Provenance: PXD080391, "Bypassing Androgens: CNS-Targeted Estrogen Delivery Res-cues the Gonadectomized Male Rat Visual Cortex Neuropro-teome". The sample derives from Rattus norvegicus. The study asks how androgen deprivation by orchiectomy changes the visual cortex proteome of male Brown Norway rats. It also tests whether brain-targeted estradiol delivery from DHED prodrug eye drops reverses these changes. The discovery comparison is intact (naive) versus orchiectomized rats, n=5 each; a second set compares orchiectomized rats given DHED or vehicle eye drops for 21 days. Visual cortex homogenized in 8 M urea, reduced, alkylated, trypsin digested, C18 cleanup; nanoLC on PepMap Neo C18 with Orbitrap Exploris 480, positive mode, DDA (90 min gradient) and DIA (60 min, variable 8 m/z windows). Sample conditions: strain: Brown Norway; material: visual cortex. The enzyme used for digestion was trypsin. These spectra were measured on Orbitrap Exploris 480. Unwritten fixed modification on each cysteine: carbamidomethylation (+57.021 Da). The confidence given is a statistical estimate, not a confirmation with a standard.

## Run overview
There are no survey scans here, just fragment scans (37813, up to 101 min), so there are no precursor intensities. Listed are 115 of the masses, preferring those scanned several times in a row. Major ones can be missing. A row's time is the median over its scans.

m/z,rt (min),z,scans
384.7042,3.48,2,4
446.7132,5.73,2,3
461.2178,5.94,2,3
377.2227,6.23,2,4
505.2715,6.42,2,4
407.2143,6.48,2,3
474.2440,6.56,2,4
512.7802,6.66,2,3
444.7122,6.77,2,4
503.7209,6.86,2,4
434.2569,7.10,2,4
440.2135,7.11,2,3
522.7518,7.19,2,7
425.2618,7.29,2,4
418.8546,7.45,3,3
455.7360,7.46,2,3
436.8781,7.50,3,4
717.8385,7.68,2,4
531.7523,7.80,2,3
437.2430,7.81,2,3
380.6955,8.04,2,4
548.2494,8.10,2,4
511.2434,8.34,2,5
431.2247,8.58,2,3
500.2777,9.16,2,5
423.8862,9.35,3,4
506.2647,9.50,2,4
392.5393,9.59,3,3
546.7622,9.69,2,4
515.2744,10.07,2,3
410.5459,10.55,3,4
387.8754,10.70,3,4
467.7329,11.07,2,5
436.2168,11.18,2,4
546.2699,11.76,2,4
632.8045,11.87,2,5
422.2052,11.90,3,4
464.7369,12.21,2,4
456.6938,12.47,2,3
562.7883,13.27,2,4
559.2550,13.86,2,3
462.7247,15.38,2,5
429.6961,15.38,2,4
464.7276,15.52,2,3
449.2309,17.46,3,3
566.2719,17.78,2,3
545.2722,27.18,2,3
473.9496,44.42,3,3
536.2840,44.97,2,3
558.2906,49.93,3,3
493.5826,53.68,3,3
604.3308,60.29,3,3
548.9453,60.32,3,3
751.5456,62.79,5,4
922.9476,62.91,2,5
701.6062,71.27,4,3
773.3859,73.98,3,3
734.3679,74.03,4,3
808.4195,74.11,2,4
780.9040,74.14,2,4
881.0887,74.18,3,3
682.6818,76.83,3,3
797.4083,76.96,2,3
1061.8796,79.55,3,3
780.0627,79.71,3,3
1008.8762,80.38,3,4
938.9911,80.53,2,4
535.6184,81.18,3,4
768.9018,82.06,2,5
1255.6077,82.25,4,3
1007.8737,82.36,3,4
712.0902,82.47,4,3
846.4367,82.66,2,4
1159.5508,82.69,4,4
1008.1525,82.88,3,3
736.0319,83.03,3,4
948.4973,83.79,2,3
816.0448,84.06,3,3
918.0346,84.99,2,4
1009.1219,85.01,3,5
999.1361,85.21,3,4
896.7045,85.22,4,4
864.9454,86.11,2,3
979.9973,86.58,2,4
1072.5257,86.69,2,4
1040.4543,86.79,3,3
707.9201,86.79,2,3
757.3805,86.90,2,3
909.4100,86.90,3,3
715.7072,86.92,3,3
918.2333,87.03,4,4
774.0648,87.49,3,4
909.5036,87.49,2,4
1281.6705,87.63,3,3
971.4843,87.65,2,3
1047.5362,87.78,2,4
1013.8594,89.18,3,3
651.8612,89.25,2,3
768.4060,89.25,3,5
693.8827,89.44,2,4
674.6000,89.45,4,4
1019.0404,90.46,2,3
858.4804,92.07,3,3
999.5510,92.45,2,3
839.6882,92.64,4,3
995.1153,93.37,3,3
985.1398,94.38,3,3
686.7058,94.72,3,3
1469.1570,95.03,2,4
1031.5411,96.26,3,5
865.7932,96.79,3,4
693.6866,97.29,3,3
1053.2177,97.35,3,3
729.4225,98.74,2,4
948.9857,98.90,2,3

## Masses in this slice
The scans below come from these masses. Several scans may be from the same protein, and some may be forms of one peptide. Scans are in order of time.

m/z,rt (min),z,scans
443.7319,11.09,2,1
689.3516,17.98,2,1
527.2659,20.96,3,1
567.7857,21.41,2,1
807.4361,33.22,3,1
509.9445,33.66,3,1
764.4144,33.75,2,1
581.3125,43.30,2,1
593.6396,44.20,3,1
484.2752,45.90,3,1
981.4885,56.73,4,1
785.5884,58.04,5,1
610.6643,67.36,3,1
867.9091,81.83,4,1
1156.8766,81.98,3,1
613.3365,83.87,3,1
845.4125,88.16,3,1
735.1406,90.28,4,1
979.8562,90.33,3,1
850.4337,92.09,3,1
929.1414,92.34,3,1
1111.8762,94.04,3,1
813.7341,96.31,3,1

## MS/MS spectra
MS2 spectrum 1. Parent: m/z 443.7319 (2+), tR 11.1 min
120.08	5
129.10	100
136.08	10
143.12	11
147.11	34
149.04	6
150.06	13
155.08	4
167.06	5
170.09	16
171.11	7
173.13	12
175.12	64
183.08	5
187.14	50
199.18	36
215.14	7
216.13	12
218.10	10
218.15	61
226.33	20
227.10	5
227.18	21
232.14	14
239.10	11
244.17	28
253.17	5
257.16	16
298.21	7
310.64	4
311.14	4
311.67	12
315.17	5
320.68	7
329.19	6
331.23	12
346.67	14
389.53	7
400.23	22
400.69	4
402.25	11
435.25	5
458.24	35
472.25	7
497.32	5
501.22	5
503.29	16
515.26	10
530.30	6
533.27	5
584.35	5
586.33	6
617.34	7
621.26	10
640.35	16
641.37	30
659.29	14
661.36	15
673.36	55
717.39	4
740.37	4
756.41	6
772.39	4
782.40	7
Suggested sequence: NMGSPRPK (prob. 90%)
From: Beta-adducin (Add2, Q05764)
Identified fragments:
m/z 147.11: y(1)
m/z 244.17: y(2)
m/z 497.32: y(4)
m/z 584.35: y(5)
m/z 641.37: y(6)
m/z 129.10: y(1)-18
m/z 218.10: a(2)

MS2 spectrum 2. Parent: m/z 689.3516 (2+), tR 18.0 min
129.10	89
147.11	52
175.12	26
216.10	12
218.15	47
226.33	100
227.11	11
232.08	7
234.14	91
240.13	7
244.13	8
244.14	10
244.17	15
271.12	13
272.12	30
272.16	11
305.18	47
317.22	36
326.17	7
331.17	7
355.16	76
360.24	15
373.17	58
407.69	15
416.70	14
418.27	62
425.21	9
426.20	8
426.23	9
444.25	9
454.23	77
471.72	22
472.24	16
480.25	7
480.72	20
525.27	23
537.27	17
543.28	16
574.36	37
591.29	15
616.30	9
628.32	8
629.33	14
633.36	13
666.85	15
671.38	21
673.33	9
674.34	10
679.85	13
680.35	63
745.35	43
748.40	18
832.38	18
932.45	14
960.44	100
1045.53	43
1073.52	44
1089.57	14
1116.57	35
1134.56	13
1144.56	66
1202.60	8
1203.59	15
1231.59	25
Suggested sequence: SRSPSTESQLASK (prob. 99%)
From: Beta-adducin (Add2, Q05764)
Identified fragments:
m/z 147.11: y(1)
m/z 234.14: y(2)
m/z 305.18: y(3)
m/z 418.27: y(4)
m/z 633.36: y(6)
m/z 1134.56: y(11)
m/z 244.14: b(2)
m/z 331.17: b(3)
m/z 616.30: b(6)
m/z 745.35: b(7)
m/z 373.17: b(7)^2
m/z 832.38: b(8)
m/z 416.70: b(8)^2
m/z 960.44: b(9)
m/z 480.72: b(9)^2
m/z 1073.52: b(10)
m/z 537.27: b(10)^2
m/z 1144.56: b(11)
m/z 1231.59: b(12)
m/z 129.10: y(1)-18
m/z 227.11: b(2)-17
m/z 407.69: b(8)-18^2
m/z 471.72: b(9)-18^2
m/z 932.45: a(9)
m/z 1045.53: a(10)
m/z 1116.57: a(11)
m/z 1203.59: a(12)
m/z 680.35: prec-18^2
m/z 216.10: internal SQ
m/z 272.12: internal SPS
m/z 272.16: internal LAS

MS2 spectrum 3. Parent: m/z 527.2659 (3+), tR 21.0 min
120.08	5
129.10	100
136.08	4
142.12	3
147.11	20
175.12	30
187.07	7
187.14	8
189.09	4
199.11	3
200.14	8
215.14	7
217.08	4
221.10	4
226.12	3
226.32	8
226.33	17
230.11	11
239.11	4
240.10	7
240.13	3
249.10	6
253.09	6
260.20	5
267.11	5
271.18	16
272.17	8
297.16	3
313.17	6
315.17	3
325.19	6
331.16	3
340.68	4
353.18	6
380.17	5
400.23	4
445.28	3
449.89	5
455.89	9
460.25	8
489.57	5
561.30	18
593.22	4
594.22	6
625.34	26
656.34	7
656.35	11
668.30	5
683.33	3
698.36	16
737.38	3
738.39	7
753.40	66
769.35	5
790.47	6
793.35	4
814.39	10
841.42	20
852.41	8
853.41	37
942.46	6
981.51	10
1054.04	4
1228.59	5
Suggested sequence: LTHDTSNIHTSTPR (prob. 99%)
From: WD repeat domain 47 (Wdr47, G3V9M3)
Identified fragments:
m/z 175.12: y(1)
m/z 272.17: y(2)
m/z 460.25: y(4)
m/z 561.30: y(5)
m/z 698.36: y(6)
m/z 1228.59: y(11)
m/z 683.33: y(12)^2
m/z 455.89: y(12)^3
m/z 489.57: y(13)^3
m/z 215.14: b(2)
m/z 769.35: b(7)
m/z 340.68: y(6)-18^2
m/z 187.14: a(2)

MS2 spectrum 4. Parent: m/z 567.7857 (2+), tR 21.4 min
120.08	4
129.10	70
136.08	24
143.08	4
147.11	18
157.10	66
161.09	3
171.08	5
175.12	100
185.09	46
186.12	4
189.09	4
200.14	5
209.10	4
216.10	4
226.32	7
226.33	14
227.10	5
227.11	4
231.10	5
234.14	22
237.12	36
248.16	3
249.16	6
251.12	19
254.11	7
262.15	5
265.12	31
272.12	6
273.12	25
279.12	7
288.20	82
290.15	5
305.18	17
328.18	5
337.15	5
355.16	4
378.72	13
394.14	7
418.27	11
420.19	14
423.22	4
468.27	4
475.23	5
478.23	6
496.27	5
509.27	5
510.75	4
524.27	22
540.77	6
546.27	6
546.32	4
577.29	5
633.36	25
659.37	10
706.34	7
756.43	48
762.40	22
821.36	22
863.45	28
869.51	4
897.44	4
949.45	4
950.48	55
Relative to scan 2, the neutral mass is about 243.13 Da lighter. Shared peaks include that scan's y(1), y(2), y(3), y(4) and y(6).
Suggested sequence: SPSTESQLASK (prob. 99%)
From: Beta-adducin (Add2, Q05764)
Identified fragments:
m/z 147.11: y(1)
m/z 234.14: y(2)
m/z 305.18: y(3)
m/z 418.27: y(4)
m/z 546.32: y(5)
m/z 633.36: y(6)
m/z 762.40: y(7)
m/z 863.45: y(8)
m/z 950.48: y(9)
m/z 524.27: y(10)^2
m/z 185.09: b(2)
m/z 272.12: b(3)
m/z 129.10: y(1)-18
m/z 423.22: y(8)-18^2
m/z 254.11: b(3)-18
m/z 355.16: b(4)-18
m/z 157.10: a(2)

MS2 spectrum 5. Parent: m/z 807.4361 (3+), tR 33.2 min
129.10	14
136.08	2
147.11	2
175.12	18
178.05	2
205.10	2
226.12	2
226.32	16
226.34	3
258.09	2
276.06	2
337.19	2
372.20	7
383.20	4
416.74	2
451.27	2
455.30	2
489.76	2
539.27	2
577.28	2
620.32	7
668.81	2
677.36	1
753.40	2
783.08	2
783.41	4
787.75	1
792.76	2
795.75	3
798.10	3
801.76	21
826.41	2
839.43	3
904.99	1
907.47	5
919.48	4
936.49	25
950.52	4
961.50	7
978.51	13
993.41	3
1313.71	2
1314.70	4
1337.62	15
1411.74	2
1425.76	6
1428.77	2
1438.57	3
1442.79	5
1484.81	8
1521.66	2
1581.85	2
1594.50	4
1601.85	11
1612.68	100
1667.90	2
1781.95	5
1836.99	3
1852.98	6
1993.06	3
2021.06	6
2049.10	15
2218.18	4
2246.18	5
Suggested sequence: not identified

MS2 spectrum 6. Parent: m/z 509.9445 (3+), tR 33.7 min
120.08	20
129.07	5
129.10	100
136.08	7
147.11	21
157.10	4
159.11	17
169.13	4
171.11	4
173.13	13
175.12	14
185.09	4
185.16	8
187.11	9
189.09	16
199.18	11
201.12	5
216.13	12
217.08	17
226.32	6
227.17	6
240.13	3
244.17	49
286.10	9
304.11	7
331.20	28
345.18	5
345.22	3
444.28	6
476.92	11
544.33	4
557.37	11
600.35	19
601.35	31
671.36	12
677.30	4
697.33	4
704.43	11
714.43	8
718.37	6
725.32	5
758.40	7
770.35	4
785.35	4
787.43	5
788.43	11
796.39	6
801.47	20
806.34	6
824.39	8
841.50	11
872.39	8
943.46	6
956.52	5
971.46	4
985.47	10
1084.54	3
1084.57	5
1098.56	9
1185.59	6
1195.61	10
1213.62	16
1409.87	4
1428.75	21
Suggested sequence: VSKEQDHFLISPK (prob. 99%)
From: Beta-adducin (Add2, Q05764)
Identified fragments:
m/z 147.11: y(1)
m/z 244.17: y(2)
m/z 331.20: y(3)
m/z 444.28: y(4)
m/z 557.37: y(5)
m/z 704.43: y(6)
m/z 841.50: y(7)
m/z 956.52: y(8)
m/z 1084.57: y(9)
m/z 1213.62: y(10)
m/z 671.36: y(11)^2
m/z 1428.75: y(12)
m/z 476.92: y(12)^3
m/z 187.11: b(2)
m/z 824.39: b(7)
m/z 971.46: b(8)
m/z 1084.54: b(9)
m/z 129.10: y(1)-18
m/z 157.10: y(3)-18^2
m/z 1195.61: y(10)-18
m/z 159.11: a(2)
m/z 796.39: a(7)
m/z 943.46: a(8)
m/z 345.18: internal SKE
m/z 120.08: Imm-F

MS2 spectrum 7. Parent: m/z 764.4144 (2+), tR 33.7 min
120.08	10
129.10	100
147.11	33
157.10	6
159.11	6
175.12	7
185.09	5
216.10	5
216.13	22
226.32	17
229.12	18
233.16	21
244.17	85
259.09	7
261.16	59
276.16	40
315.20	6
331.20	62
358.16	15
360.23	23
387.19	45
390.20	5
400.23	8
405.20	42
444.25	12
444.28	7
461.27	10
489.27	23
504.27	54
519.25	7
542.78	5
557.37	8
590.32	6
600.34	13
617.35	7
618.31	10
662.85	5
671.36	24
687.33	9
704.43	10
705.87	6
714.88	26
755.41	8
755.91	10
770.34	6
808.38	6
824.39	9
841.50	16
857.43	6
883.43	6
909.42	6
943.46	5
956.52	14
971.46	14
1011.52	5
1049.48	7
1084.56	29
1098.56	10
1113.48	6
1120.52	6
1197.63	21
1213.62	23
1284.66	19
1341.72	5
Same neutral mass as scan 6, in a different charge state and at about the same time. The peaks in common include scan 6's y(3), y(4), y(5), y(6), y(7), y(8), y(10) and y(11)^2.
Suggested sequence: VSKEQDHFLISPK (prob. 99%)
From: Beta-adducin (Add2, Q05764)
Identified fragments:
m/z 147.11: y(1)
m/z 244.17: y(2)
m/z 331.20: y(3)
m/z 444.28: y(4)
m/z 557.37: y(5)
m/z 704.43: y(6)
m/z 841.50: y(7)
m/z 956.52: y(8)
m/z 1213.62: y(10)
m/z 1341.72: y(11)
m/z 671.36: y(11)^2
m/z 714.88: y(12)^2
m/z 315.20: b(3)
m/z 444.25: b(4)
m/z 687.33: b(6)
m/z 824.39: b(7)
m/z 971.46: b(8)
m/z 542.78: b(9)^2
m/z 1197.63: b(10)
m/z 1284.66: b(11)
m/z 129.10: y(1)-18
m/z 662.85: y(11)-17^2
m/z 705.87: y(12)-18^2
m/z 159.11: a(2)
m/z 943.46: a(8)
m/z 755.41: prec-18^2
m/z 157.10: internal SP-28
m/z 185.09: internal SP
m/z 216.13: internal SK
m/z 233.16: internal FL-28
m/z 261.16: internal FL
m/z 461.27: internal FLIS
m/z 120.08: Imm-F
m/z 755.91: prec-18^2 isotope

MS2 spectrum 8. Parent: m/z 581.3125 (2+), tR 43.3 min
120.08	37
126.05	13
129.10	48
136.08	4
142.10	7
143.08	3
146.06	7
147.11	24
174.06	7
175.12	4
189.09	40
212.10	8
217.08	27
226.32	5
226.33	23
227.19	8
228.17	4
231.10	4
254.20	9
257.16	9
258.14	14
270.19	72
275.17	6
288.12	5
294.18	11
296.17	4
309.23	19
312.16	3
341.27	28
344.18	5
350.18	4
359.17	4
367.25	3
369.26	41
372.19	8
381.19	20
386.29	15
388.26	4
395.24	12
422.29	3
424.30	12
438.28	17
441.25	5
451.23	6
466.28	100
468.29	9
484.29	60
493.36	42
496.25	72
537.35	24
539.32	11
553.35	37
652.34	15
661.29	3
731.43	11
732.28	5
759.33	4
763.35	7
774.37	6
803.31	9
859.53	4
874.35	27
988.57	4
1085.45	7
Suggested sequence: (ac)-MEKTELIQK (prob. 90%)
From: 14-3-3 protein theta (Ywhaq, P68255)
Identified fragments:
m/z 147.11: y(1)
m/z 275.17: y(2)
m/z 388.26: y(3)
m/z 731.43: y(6)
m/z 859.53: y(7)
m/z 988.57: y(8)
m/z 174.06: b(1)
m/z 661.29: b(5)
m/z 774.37: b(6)
m/z 129.10: y(1)-18
m/z 257.16: y(2)-18
m/z 258.14: y(2)-17
m/z 146.06: a(1)

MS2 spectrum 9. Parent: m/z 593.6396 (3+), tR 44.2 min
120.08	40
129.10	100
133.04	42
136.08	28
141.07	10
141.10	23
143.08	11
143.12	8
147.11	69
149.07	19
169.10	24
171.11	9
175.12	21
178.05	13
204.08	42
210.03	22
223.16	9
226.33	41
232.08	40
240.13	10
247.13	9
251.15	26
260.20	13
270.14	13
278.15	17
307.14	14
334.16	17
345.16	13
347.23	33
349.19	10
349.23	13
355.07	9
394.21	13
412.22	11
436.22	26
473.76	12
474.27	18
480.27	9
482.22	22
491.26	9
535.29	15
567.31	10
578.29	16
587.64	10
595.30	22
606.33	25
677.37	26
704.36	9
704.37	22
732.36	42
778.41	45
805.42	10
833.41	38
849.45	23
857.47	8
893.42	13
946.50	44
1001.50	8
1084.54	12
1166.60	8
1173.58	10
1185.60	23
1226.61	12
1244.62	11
Suggested sequence: CAIHLHTPATAAVSAMK (prob. 99%)
From: Beta-adducin (Add2, Q05764)
Identified fragments:
m/z 147.11: y(1)
m/z 278.15: y(2)
m/z 349.19: y(3)
m/z 436.22: y(4)
m/z 535.29: y(5)
m/z 606.33: y(6)
m/z 677.37: y(7)
m/z 778.41: y(8)
m/z 849.45: y(9)
m/z 946.50: y(10)
m/z 473.76: y(10)^2
m/z 232.08: b(2)
m/z 345.16: b(3)
m/z 482.22: b(4)
m/z 595.30: b(5)
m/z 732.36: b(6)
m/z 833.41: b(7)
m/z 1001.50: b(9)
m/z 1173.58: b(11)
m/z 1244.62: b(12)
m/z 129.10: y(1)-18
m/z 1166.60: y(12)-18
m/z 1084.54: b(10)-18
m/z 578.29: b(11)-18^2
m/z 1226.61: b(12)-18
m/z 133.04: a(1)
m/z 204.08: a(2)
m/z 567.31: a(5)
m/z 704.37: a(6)
m/z 805.42: a(7)
m/z 587.64: prec-18^3
m/z 141.10: internal PA-28
m/z 143.08: internal AA
m/z 143.12: internal AV-28
m/z 169.10: internal PA
m/z 171.11: internal AV
m/z 223.16: internal IH-28
m/z 251.15: internal IH
m/z 270.14: internal TPA
m/z 412.22: internal PATAA

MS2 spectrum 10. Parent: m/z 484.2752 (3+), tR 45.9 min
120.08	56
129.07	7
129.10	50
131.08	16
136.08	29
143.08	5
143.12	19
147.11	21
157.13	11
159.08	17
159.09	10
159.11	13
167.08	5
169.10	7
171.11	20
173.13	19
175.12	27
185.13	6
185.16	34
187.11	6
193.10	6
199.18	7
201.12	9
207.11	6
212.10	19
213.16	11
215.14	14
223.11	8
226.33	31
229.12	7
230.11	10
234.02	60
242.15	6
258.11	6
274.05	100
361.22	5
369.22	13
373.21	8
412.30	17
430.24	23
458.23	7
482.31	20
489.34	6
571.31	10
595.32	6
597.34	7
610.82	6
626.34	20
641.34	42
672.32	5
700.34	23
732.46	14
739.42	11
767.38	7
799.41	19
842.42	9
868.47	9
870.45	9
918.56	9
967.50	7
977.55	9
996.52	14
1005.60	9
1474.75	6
Suggested sequence: LVEIQELHQSVR (prob. 90%)
From: Coiled-coil domain-containing protein 22 (Ccdc22, P86182)
Identified fragments:
m/z 175.12: y(1)
m/z 361.22: y(3)
m/z 626.34: y(5)
m/z 739.42: y(6)
m/z 868.47: y(7)
m/z 996.52: y(8)
m/z 213.16: b(2)
m/z 610.82: y(10)-18^2
m/z 185.16: a(2)
Another precursor seems to contribute: ASAAFSSVGSVITKK [z=3] - y(1) 147.11, b(2) 159.08, b(3) 230.11, y(4) 489.34, y(7) 732.46, y(9) 918.56, y(10) 1005.60

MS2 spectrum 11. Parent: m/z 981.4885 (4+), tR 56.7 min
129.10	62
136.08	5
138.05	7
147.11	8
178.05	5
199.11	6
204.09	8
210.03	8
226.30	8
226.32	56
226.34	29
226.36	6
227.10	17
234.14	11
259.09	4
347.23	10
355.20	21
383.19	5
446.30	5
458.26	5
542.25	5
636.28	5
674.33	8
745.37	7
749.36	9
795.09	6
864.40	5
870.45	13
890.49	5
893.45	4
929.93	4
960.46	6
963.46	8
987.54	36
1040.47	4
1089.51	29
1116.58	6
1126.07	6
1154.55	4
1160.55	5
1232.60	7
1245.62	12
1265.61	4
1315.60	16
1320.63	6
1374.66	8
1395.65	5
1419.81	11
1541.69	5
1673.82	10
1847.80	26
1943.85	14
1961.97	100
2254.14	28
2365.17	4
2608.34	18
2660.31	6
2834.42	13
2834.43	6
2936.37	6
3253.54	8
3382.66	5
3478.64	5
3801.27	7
Suggested sequence: KTEVSEANTEPEPEKPEGVVVNGKEEEPSVEEVLSK (prob. 99%)
From: a variant or close relative of Beta-adducin (Add2, Q05764)
Identified fragments:
m/z 147.11: y(1)
m/z 234.14: y(2)
m/z 347.23: y(3)
m/z 446.30: y(4)
m/z 890.49: y(8)
m/z 987.54: y(9)
m/z 1116.58: y(10)
m/z 1245.62: y(11)
m/z 1374.66: y(12)
m/z 1673.82: y(15)
m/z 2254.14: y(21)
m/z 2608.34: y(24)
m/z 2834.43: y(26)
m/z 1265.61: y(35)^3
m/z 458.26: b(4)
m/z 674.33: b(6)
m/z 745.37: b(7)
m/z 960.46: b(9)
m/z 1089.51: b(10)
m/z 1315.60: b(12)
m/z 1541.69: b(14)
m/z 893.45: b(25)^3
m/z 129.10: y(1)-18
m/z 2660.31: b(25)-18
m/z 1961.97: prec^2
m/z 355.20: internal PEK
m/z 383.19: internal PEGV
m/z 542.25: internal PSVEE

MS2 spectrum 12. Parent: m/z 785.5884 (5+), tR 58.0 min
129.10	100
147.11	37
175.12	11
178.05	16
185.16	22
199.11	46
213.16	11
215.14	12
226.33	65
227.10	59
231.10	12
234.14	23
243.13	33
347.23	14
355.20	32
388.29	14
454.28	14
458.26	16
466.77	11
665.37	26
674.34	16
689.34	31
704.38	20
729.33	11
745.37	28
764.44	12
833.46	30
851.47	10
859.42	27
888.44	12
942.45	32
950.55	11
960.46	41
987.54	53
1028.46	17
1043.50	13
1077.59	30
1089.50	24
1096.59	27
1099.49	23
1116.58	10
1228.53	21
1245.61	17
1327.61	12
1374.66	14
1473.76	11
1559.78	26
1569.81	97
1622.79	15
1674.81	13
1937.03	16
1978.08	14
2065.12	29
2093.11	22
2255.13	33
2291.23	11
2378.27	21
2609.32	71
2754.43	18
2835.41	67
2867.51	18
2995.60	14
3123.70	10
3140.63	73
Relative to scan 11, the neutral mass is about 0.98 Da heavier. Recurring here: that scan's b(10), y(1), y(2), y(3), y(9), y(10), y(11) and y(12). Moved by the same mass: that scan's y(15) to 1674.81, y(21) to 2255.13, y(24) to 2609.32, y(26) to 2835.41.
Suggested sequence: KTEVSEANTEPEPEKPEGVVVN(deam)GKEEEPSVEEVLSK (prob. 98%)
From: a variant or close relative of Beta-adducin (Add2, Q05764)
Identified fragments:
m/z 147.11: y(1)
m/z 234.14: y(2)
m/z 347.23: y(3)
m/z 704.38: y(6)
m/z 987.54: y(9)
m/z 1116.58: y(10)
m/z 1245.61: y(11)
m/z 1374.66: y(12)
m/z 1559.78: y(14)
m/z 1674.81: y(15)
m/z 2255.13: y(21)
m/z 2609.32: y(24)
m/z 2835.41: y(26)
m/z 458.26: b(4)
m/z 674.34: b(6)
m/z 745.37: b(7)
m/z 859.42: b(8)
m/z 960.46: b(9)
m/z 1089.50: b(10)
m/z 129.10: y(1)-18
m/z 215.14: y(4)-17^2
m/z 942.45: b(9)-18
m/z 355.20: internal PEK

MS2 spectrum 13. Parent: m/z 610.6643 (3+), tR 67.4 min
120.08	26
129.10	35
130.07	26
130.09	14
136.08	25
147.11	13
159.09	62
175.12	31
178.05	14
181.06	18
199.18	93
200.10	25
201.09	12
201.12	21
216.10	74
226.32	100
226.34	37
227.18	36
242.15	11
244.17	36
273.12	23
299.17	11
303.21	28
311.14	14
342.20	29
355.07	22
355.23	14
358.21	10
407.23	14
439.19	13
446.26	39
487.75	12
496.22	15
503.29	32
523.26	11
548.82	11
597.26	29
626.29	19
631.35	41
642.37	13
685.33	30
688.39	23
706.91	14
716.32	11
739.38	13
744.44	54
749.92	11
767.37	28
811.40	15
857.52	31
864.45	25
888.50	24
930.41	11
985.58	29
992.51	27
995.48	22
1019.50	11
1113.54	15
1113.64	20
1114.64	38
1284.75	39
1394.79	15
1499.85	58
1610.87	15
Suggested sequence: QSELSVAEQEQALRLK isolated at M+1 (prob. 75%); none of these (prob. 25%)
From: Coiled-coil domain-containing protein 22 (Ccdc22, P86182), if the peptide is right
Identified fragments:
m/z 147.11: y(1)
m/z 857.52: y(7)
m/z 985.58: y(8)
m/z 1114.64: y(9)
m/z 1284.75: y(11)
m/z 216.10: b(2)
m/z 129.10: y(1)-18
m/z 130.09: y(1)-17
m/z 548.82: y(9)-18^2

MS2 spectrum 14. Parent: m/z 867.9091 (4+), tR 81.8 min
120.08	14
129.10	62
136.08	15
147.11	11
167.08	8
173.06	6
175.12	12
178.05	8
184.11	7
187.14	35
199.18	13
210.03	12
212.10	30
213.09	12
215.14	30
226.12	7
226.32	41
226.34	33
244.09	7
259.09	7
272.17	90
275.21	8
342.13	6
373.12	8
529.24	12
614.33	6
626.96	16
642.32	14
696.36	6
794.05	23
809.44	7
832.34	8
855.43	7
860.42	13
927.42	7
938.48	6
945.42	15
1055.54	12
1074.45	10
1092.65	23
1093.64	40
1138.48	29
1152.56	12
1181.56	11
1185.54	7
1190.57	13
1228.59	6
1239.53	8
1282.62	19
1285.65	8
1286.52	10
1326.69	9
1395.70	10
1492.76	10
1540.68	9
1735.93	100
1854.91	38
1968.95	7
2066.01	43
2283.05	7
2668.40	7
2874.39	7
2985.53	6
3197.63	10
Suggested sequence: GDADTKDELEETVPNPFSQLTDQELEEYKK (prob. 99%)
From: Beta-adducin (Add2, Q05764)
Identified fragments:
m/z 147.11: y(1)
m/z 275.21: y(2)
m/z 696.36: y(5)
m/z 809.44: y(6)
m/z 938.48: y(7)
m/z 1181.56: y(9)
m/z 1282.62: y(10)
m/z 1395.70: y(11)
m/z 1854.91: y(15)
m/z 1968.95: y(16)
m/z 2066.01: y(17)
m/z 173.06: b(2)
m/z 244.09: b(3)
m/z 832.34: b(8)
m/z 945.42: b(9)
m/z 1074.45: b(10)
m/z 129.10: y(1)-18
m/z 120.08: Imm-F
m/z 136.08: Imm-Y

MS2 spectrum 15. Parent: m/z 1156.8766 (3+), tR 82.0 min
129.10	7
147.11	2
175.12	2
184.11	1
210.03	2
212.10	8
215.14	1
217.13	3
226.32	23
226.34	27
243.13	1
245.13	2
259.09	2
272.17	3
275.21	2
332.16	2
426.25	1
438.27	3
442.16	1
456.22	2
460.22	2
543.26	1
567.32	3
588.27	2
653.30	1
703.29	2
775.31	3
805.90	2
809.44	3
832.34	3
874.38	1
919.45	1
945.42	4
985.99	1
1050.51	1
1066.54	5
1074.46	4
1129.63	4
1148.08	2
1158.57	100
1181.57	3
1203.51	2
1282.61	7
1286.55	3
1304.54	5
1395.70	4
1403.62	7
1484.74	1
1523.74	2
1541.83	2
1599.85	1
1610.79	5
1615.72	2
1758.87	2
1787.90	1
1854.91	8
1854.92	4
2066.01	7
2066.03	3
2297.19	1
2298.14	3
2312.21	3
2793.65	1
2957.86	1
The same neutral mass as scan 14, in a different charge state and at about the same time. Recurring here: that scan's y(1), y(2), y(6), y(9), y(10), y(11), y(15) and y(17).
Suggested sequence: GDADTKDELEETVPNPFSQLTDQELEEYKK (prob. 99%)
From: Beta-adducin (Add2, Q05764)
Identified fragments:
m/z 147.11: y(1)
m/z 275.21: y(2)
m/z 438.27: y(3)
m/z 567.32: y(4)
m/z 809.44: y(6)
m/z 1066.54: y(8)
m/z 1181.57: y(9)
m/z 1282.61: y(10)
m/z 1395.70: y(11)
m/z 1523.74: y(12)
m/z 1610.79: y(13)
m/z 805.90: y(13)^2
m/z 1854.91: y(15)
m/z 2066.01: y(17)
m/z 588.27: b(6)
m/z 703.29: b(7)
m/z 832.34: b(8)
m/z 945.42: b(9)
m/z 1074.46: b(10)
m/z 1203.51: b(11)
m/z 1304.54: b(12)
m/z 1403.62: b(13)
m/z 129.10: y(1)-18
m/z 919.45: y(15)-17^2
m/z 442.16: b(5)-18
m/z 1286.55: b(12)-18
m/z 332.16: internal PFS
m/z 456.22: internal PNPF
m/z 460.22: internal PFSQ
m/z 543.26: internal PNPFS

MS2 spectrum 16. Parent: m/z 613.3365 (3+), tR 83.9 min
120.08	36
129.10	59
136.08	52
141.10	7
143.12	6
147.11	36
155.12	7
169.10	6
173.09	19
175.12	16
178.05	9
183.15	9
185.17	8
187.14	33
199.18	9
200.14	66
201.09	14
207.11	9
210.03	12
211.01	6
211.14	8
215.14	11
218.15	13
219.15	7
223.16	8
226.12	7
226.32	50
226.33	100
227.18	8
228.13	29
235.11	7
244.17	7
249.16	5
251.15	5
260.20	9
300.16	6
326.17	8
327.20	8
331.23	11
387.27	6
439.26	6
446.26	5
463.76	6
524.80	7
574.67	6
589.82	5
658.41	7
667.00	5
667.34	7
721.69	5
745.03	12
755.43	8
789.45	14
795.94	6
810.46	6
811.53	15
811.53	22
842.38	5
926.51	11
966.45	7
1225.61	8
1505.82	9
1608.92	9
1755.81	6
Suggested sequence: AEAEKTFSYPLDLLLK (prob. 90%)
From: Trafficking protein particle complex subunit (rCG_58353, A6J3Y5)
Identified fragments:
m/z 147.11: y(1)
m/z 260.20: y(2)
m/z 187.14: y(3)^2
m/z 811.53: y(7)
m/z 201.09: b(2)
m/z 129.10: y(1)-18
m/z 810.46: y(14)-18^2
m/z 173.09: a(2)
m/z 326.17: internal PLD
m/z 439.26: internal PLDL
m/z 120.08: Imm-F
m/z 136.08: Imm-Y

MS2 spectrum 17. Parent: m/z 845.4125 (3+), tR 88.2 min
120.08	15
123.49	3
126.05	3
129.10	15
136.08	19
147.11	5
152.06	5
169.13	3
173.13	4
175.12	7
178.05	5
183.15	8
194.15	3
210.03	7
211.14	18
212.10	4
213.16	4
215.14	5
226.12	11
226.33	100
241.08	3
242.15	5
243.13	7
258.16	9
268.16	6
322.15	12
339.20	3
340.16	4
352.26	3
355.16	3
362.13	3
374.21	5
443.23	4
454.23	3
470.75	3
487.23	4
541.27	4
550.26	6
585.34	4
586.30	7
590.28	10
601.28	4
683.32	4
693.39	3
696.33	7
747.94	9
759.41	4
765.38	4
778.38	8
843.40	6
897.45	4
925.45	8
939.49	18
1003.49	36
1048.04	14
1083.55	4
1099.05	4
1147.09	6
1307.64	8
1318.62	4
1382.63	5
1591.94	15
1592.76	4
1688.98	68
Suggested sequence: IENPNQFVPLYTDPQEVLDM(ox)R (prob. 99%)
From: Beta-adducin (Add2, Q05764)
Identified fragments:
m/z 175.12: y(1)
m/z 322.15: y(2)
m/z 550.26: y(4)
m/z 778.38: y(6)
m/z 1003.49: y(8)
m/z 1382.63: y(11)
m/z 1592.76: y(13)
m/z 243.13: b(2)
m/z 454.23: b(4)
m/z 696.33: b(6)
m/z 843.40: b(7)
m/z 258.16: y(2)-64
m/z 585.34: y(5)-64
m/z 939.49: y(8)-64
m/z 601.28: y(10)-18^2
m/z 1318.62: y(11)-64
m/z 925.45: b(8)-17
m/z 215.14: a(2)
m/z 340.16: internal PNQ
m/z 355.16: internal PQE
m/z 374.21: internal PLY
m/z 487.23: internal PNQF
m/z 586.30: internal PNQFV
m/z 590.28: internal PLYTD
m/z 120.08: Imm-F
m/z 136.08: Imm-Y

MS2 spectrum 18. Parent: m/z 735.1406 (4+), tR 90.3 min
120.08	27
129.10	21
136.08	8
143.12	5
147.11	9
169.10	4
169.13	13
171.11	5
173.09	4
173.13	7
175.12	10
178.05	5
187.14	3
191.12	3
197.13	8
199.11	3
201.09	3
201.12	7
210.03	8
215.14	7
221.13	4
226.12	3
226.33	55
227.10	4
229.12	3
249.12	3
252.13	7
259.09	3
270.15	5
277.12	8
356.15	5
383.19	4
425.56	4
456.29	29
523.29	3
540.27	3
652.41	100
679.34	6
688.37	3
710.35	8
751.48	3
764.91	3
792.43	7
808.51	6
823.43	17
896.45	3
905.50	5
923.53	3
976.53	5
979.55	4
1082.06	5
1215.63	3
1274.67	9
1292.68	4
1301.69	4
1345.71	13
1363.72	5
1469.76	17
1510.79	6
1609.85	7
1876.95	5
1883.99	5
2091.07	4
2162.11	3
Suggested sequence: HKSEVEIPATVTAFVFEEDGVPVPALR (prob. 90%)
From: Beta-adducin (Add2, Q05764)
Identified fragments:
m/z 175.12: y(1)
m/z 456.29: y(4)
m/z 652.41: y(6)
m/z 751.48: y(7)
m/z 808.51: y(8)
m/z 923.53: y(9)
m/z 710.35: b(6)
m/z 823.43: b(7)
m/z 1292.68: b(12)
m/z 1363.72: b(13)
m/z 1510.79: b(14)
m/z 1609.85: b(15)
m/z 1274.67: b(12)-18
m/z 1345.71: b(13)-18
m/z 169.10: internal PA
m/z 169.13: internal VP-28
m/z 173.09: internal AT
m/z 173.13: internal TV-28
m/z 197.13: internal VP
m/z 201.12: internal TV
m/z 229.12: internal EV
m/z 249.12: internal FE-28
m/z 252.13: internal PAT-18
m/z 259.09: internal EE
m/z 270.15: internal PAT
m/z 277.12: internal FE
m/z 120.08: Imm-F

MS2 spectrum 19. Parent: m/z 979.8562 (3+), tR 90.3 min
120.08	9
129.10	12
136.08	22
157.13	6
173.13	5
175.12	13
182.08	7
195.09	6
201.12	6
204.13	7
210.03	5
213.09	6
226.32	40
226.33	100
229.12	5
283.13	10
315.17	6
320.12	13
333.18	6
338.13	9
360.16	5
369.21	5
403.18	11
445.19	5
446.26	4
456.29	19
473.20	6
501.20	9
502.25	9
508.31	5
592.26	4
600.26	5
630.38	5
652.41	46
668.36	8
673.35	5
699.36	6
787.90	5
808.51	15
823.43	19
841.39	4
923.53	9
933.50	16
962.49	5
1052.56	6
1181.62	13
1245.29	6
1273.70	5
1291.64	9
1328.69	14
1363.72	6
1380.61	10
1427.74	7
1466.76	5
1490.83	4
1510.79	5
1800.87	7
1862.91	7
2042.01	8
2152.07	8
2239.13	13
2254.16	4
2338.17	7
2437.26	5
Same neutral mass as scan 18, in a different charge state and at about the same time. Recurring here: that scan's b(7), b(13), b(14), y(1), y(4), y(6), y(8) and y(9).
Suggested sequence: HKSEVEIPATVTAFVFEEDGVPVPALR (prob. 90%)
From: Beta-adducin (Add2, Q05764)
Identified fragments:
m/z 175.12: y(1)
m/z 456.29: y(4)
m/z 652.41: y(6)
m/z 808.51: y(8)
m/z 923.53: y(9)
m/z 1181.62: y(11)
m/z 1328.69: y(12)
m/z 1427.74: y(13)
m/z 823.43: b(7)
m/z 1363.72: b(13)
m/z 1510.79: b(14)
m/z 673.35: b(13)-18^2
m/z 369.21: internal PATV
m/z 445.19: internal SEVE
m/z 120.08: Imm-F
Another precursor seems to contribute: SSYYVVSGNDPAAEEPSRAVLDALLEGK [z=3] - y(2) 204.13, y(3) 333.18, b(3) 338.13, y(4) 446.26, b(4) 501.20, b(5) 600.26, y(6) 630.38, y(22) 2239.13, y(24) 2437.26

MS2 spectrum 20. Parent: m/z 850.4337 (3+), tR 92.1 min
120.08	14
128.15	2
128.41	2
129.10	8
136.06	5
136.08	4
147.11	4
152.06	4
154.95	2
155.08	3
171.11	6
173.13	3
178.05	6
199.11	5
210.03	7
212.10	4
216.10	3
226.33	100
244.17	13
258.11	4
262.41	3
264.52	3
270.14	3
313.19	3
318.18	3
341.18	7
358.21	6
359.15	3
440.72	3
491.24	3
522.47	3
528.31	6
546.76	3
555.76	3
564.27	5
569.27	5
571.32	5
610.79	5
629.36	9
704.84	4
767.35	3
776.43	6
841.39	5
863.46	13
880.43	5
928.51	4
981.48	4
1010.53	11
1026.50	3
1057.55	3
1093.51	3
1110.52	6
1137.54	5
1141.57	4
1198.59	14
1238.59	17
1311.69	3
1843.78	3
Suggested sequence: AIRDLPPLSSLEM(ox)EEFLTQESK (prob. 60%); none of these (prob. 40%)
From: Plexin C1 (Plxnc1, A0A8I5ZKT8), if the peptide is right
Identified fragments:
m/z 147.11: y(1)
m/z 491.24: y(4)
m/z 981.48: y(8)
m/z 1110.52: y(9)
m/z 555.76: y(9)^2
m/z 129.10: y(1)-18
m/z 546.76: y(9)-18^2
m/z 120.08: Imm-F

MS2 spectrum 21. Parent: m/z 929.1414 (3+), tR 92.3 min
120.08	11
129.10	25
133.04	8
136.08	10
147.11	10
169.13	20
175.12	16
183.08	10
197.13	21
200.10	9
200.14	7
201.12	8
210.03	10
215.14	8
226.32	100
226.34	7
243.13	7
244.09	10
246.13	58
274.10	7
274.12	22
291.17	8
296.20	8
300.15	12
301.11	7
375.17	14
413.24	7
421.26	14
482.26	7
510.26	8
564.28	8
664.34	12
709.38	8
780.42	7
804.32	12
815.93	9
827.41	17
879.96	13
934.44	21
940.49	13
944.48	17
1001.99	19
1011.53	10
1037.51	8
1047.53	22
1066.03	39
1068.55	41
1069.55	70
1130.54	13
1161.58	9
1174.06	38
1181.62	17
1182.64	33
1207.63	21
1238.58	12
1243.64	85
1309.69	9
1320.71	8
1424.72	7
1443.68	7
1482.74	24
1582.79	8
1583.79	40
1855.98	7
Suggested sequence: LGELNIGMDSLGNEVPVLNQQCLGSK (prob. 90%)
From: WD repeat domain 47 (Wdr47, G3V9M3)
Identified fragments:
m/z 147.11: y(1)
m/z 291.17: y(3)
m/z 564.28: y(5)
m/z 934.44: y(8)
m/z 1047.53: y(9)
m/z 1243.64: y(11)
m/z 300.15: b(3)
m/z 413.24: b(4)
m/z 1443.68: b(14)
m/z 129.10: y(1)-18
m/z 510.26: b(5)-17
m/z 133.04: Imm-C(cam)

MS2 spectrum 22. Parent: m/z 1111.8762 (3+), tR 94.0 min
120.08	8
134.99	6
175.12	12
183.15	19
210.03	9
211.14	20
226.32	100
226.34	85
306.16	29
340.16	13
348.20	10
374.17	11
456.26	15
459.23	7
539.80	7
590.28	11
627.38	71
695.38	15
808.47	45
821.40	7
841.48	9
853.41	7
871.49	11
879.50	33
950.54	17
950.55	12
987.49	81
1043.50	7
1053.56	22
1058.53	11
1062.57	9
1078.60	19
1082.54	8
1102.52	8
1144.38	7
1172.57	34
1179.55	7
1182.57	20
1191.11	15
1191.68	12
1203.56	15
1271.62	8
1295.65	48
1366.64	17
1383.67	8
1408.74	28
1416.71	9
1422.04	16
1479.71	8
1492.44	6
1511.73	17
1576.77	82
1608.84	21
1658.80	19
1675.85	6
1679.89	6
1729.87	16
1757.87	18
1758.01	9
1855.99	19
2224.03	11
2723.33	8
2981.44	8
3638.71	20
Suggested sequence: SSSGMPIRIENPNQFVPLYTDPQEVLDMR (prob. 90%)
From: Beta-adducin (Add2, Q05764)
Identified fragments:
m/z 175.12: y(1)
m/z 306.16: y(2)
m/z 987.49: y(8)
m/z 1102.52: y(9)
m/z 1203.56: y(10)
m/z 1366.64: y(11)
m/z 1479.71: y(12)
m/z 1576.77: y(13)
m/z 1675.85: y(14)
m/z 1058.53: b(10)
m/z 1172.57: b(11)
m/z 1383.67: b(13)
m/z 1511.73: b(14)
m/z 1658.80: b(15)
m/z 1757.87: b(16)
m/z 821.40: b(15)-17^2
m/z 1729.87: a(16)
m/z 340.16: internal PNQ
m/z 459.23: internal VLDM
m/z 590.28: internal PLYTD
m/z 120.08: Imm-F

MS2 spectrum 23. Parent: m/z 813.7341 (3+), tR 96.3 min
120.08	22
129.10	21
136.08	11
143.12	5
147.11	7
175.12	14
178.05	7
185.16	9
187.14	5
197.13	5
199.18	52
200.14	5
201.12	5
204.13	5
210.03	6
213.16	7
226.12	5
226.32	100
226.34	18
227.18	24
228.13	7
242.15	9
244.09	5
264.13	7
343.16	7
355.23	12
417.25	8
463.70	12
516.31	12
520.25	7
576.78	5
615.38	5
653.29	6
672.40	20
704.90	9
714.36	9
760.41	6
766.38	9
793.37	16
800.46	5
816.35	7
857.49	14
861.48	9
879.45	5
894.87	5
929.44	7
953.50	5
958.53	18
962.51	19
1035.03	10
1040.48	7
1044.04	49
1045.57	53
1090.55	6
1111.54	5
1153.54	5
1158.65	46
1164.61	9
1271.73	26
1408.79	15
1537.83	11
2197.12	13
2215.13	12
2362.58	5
Suggested sequence: TEVSEANTEPEPEKPEGVVVNGK (prob. 90%)
From: Beta-adducin (Add2, Q05764)
Identified fragments:
m/z 147.11: y(1)
m/z 204.13: y(2)
m/z 417.25: y(4)
m/z 516.31: y(5)
m/z 615.38: y(6)
m/z 672.40: y(7)
m/z 129.10: y(1)-18

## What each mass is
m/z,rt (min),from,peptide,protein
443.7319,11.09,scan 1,NMGSPRPK,Add2
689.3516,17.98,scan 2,SRSPSTESQLASK,Add2
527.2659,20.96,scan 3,LTHDTSNIHTSTPR,Wdr47
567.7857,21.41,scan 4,SPSTESQLASK,Add2
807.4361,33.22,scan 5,unassigned,-
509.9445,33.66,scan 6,VSKEQDHFLISPK,Add2
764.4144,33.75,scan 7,VSKEQDHFLISPK,Add2
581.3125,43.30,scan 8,(ac)-MEKTELIQK,Ywhaq
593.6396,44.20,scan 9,CAIHLHTPATAAVSAMK,Add2
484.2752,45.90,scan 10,LVEIQELHQSVR,Ccdc22
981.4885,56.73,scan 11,KTEVSEANTEPEPEKPEGVVVNGKEEEPSVEEVLSK,a variant or close relative of Add2
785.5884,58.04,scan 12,KTEVSEANTEPEPEKPEGVVVN(deam)GKEEEPSVEEVLSK,a variant or close relative of Add2
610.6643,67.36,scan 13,QSELSVAEQEQALRLK isolated at M+1 (uncertain),"Ccdc22, if the peptide is right"
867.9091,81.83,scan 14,GDADTKDELEETVPNPFSQLTDQELEEYKK,Add2
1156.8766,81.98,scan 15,GDADTKDELEETVPNPFSQLTDQELEEYKK,Add2
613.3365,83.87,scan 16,AEAEKTFSYPLDLLLK,Trafficking protein particle complex subunit (A6J3Y5)
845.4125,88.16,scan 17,IENPNQFVPLYTDPQEVLDM(ox)R,Add2
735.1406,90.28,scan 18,HKSEVEIPATVTAFVFEEDGVPVPALR,Add2
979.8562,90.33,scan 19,HKSEVEIPATVTAFVFEEDGVPVPALR,Add2
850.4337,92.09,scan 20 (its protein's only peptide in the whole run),AIRDLPPLSSLEM(ox)EEFLTQESK (uncertain),"Plxnc1, if the peptide is right (rests on one peptide)"
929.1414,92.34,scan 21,LGELNIGMDSLGNEVPVLNQQCLGSK,Wdr47
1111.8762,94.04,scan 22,SSSGMPIRIENPNQFVPLYTDPQEVLDMR,Add2
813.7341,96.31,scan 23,TEVSEANTEPEPEKPEGVVVNGK,Add2

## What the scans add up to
- Scans 1, 2, 4, 6, 7, 9, 11, 12, 14, 15, 17, 18, 19, 22 and 23: 11 peptides of Beta-adducin (Add2, Q05764) or of its close relatives.
- Scans 3 and 21: 2 peptides of WD repeat domain 47 (Wdr47, G3V9M3). These scans cover residues 492-517 and 540-553 of its 928 residues.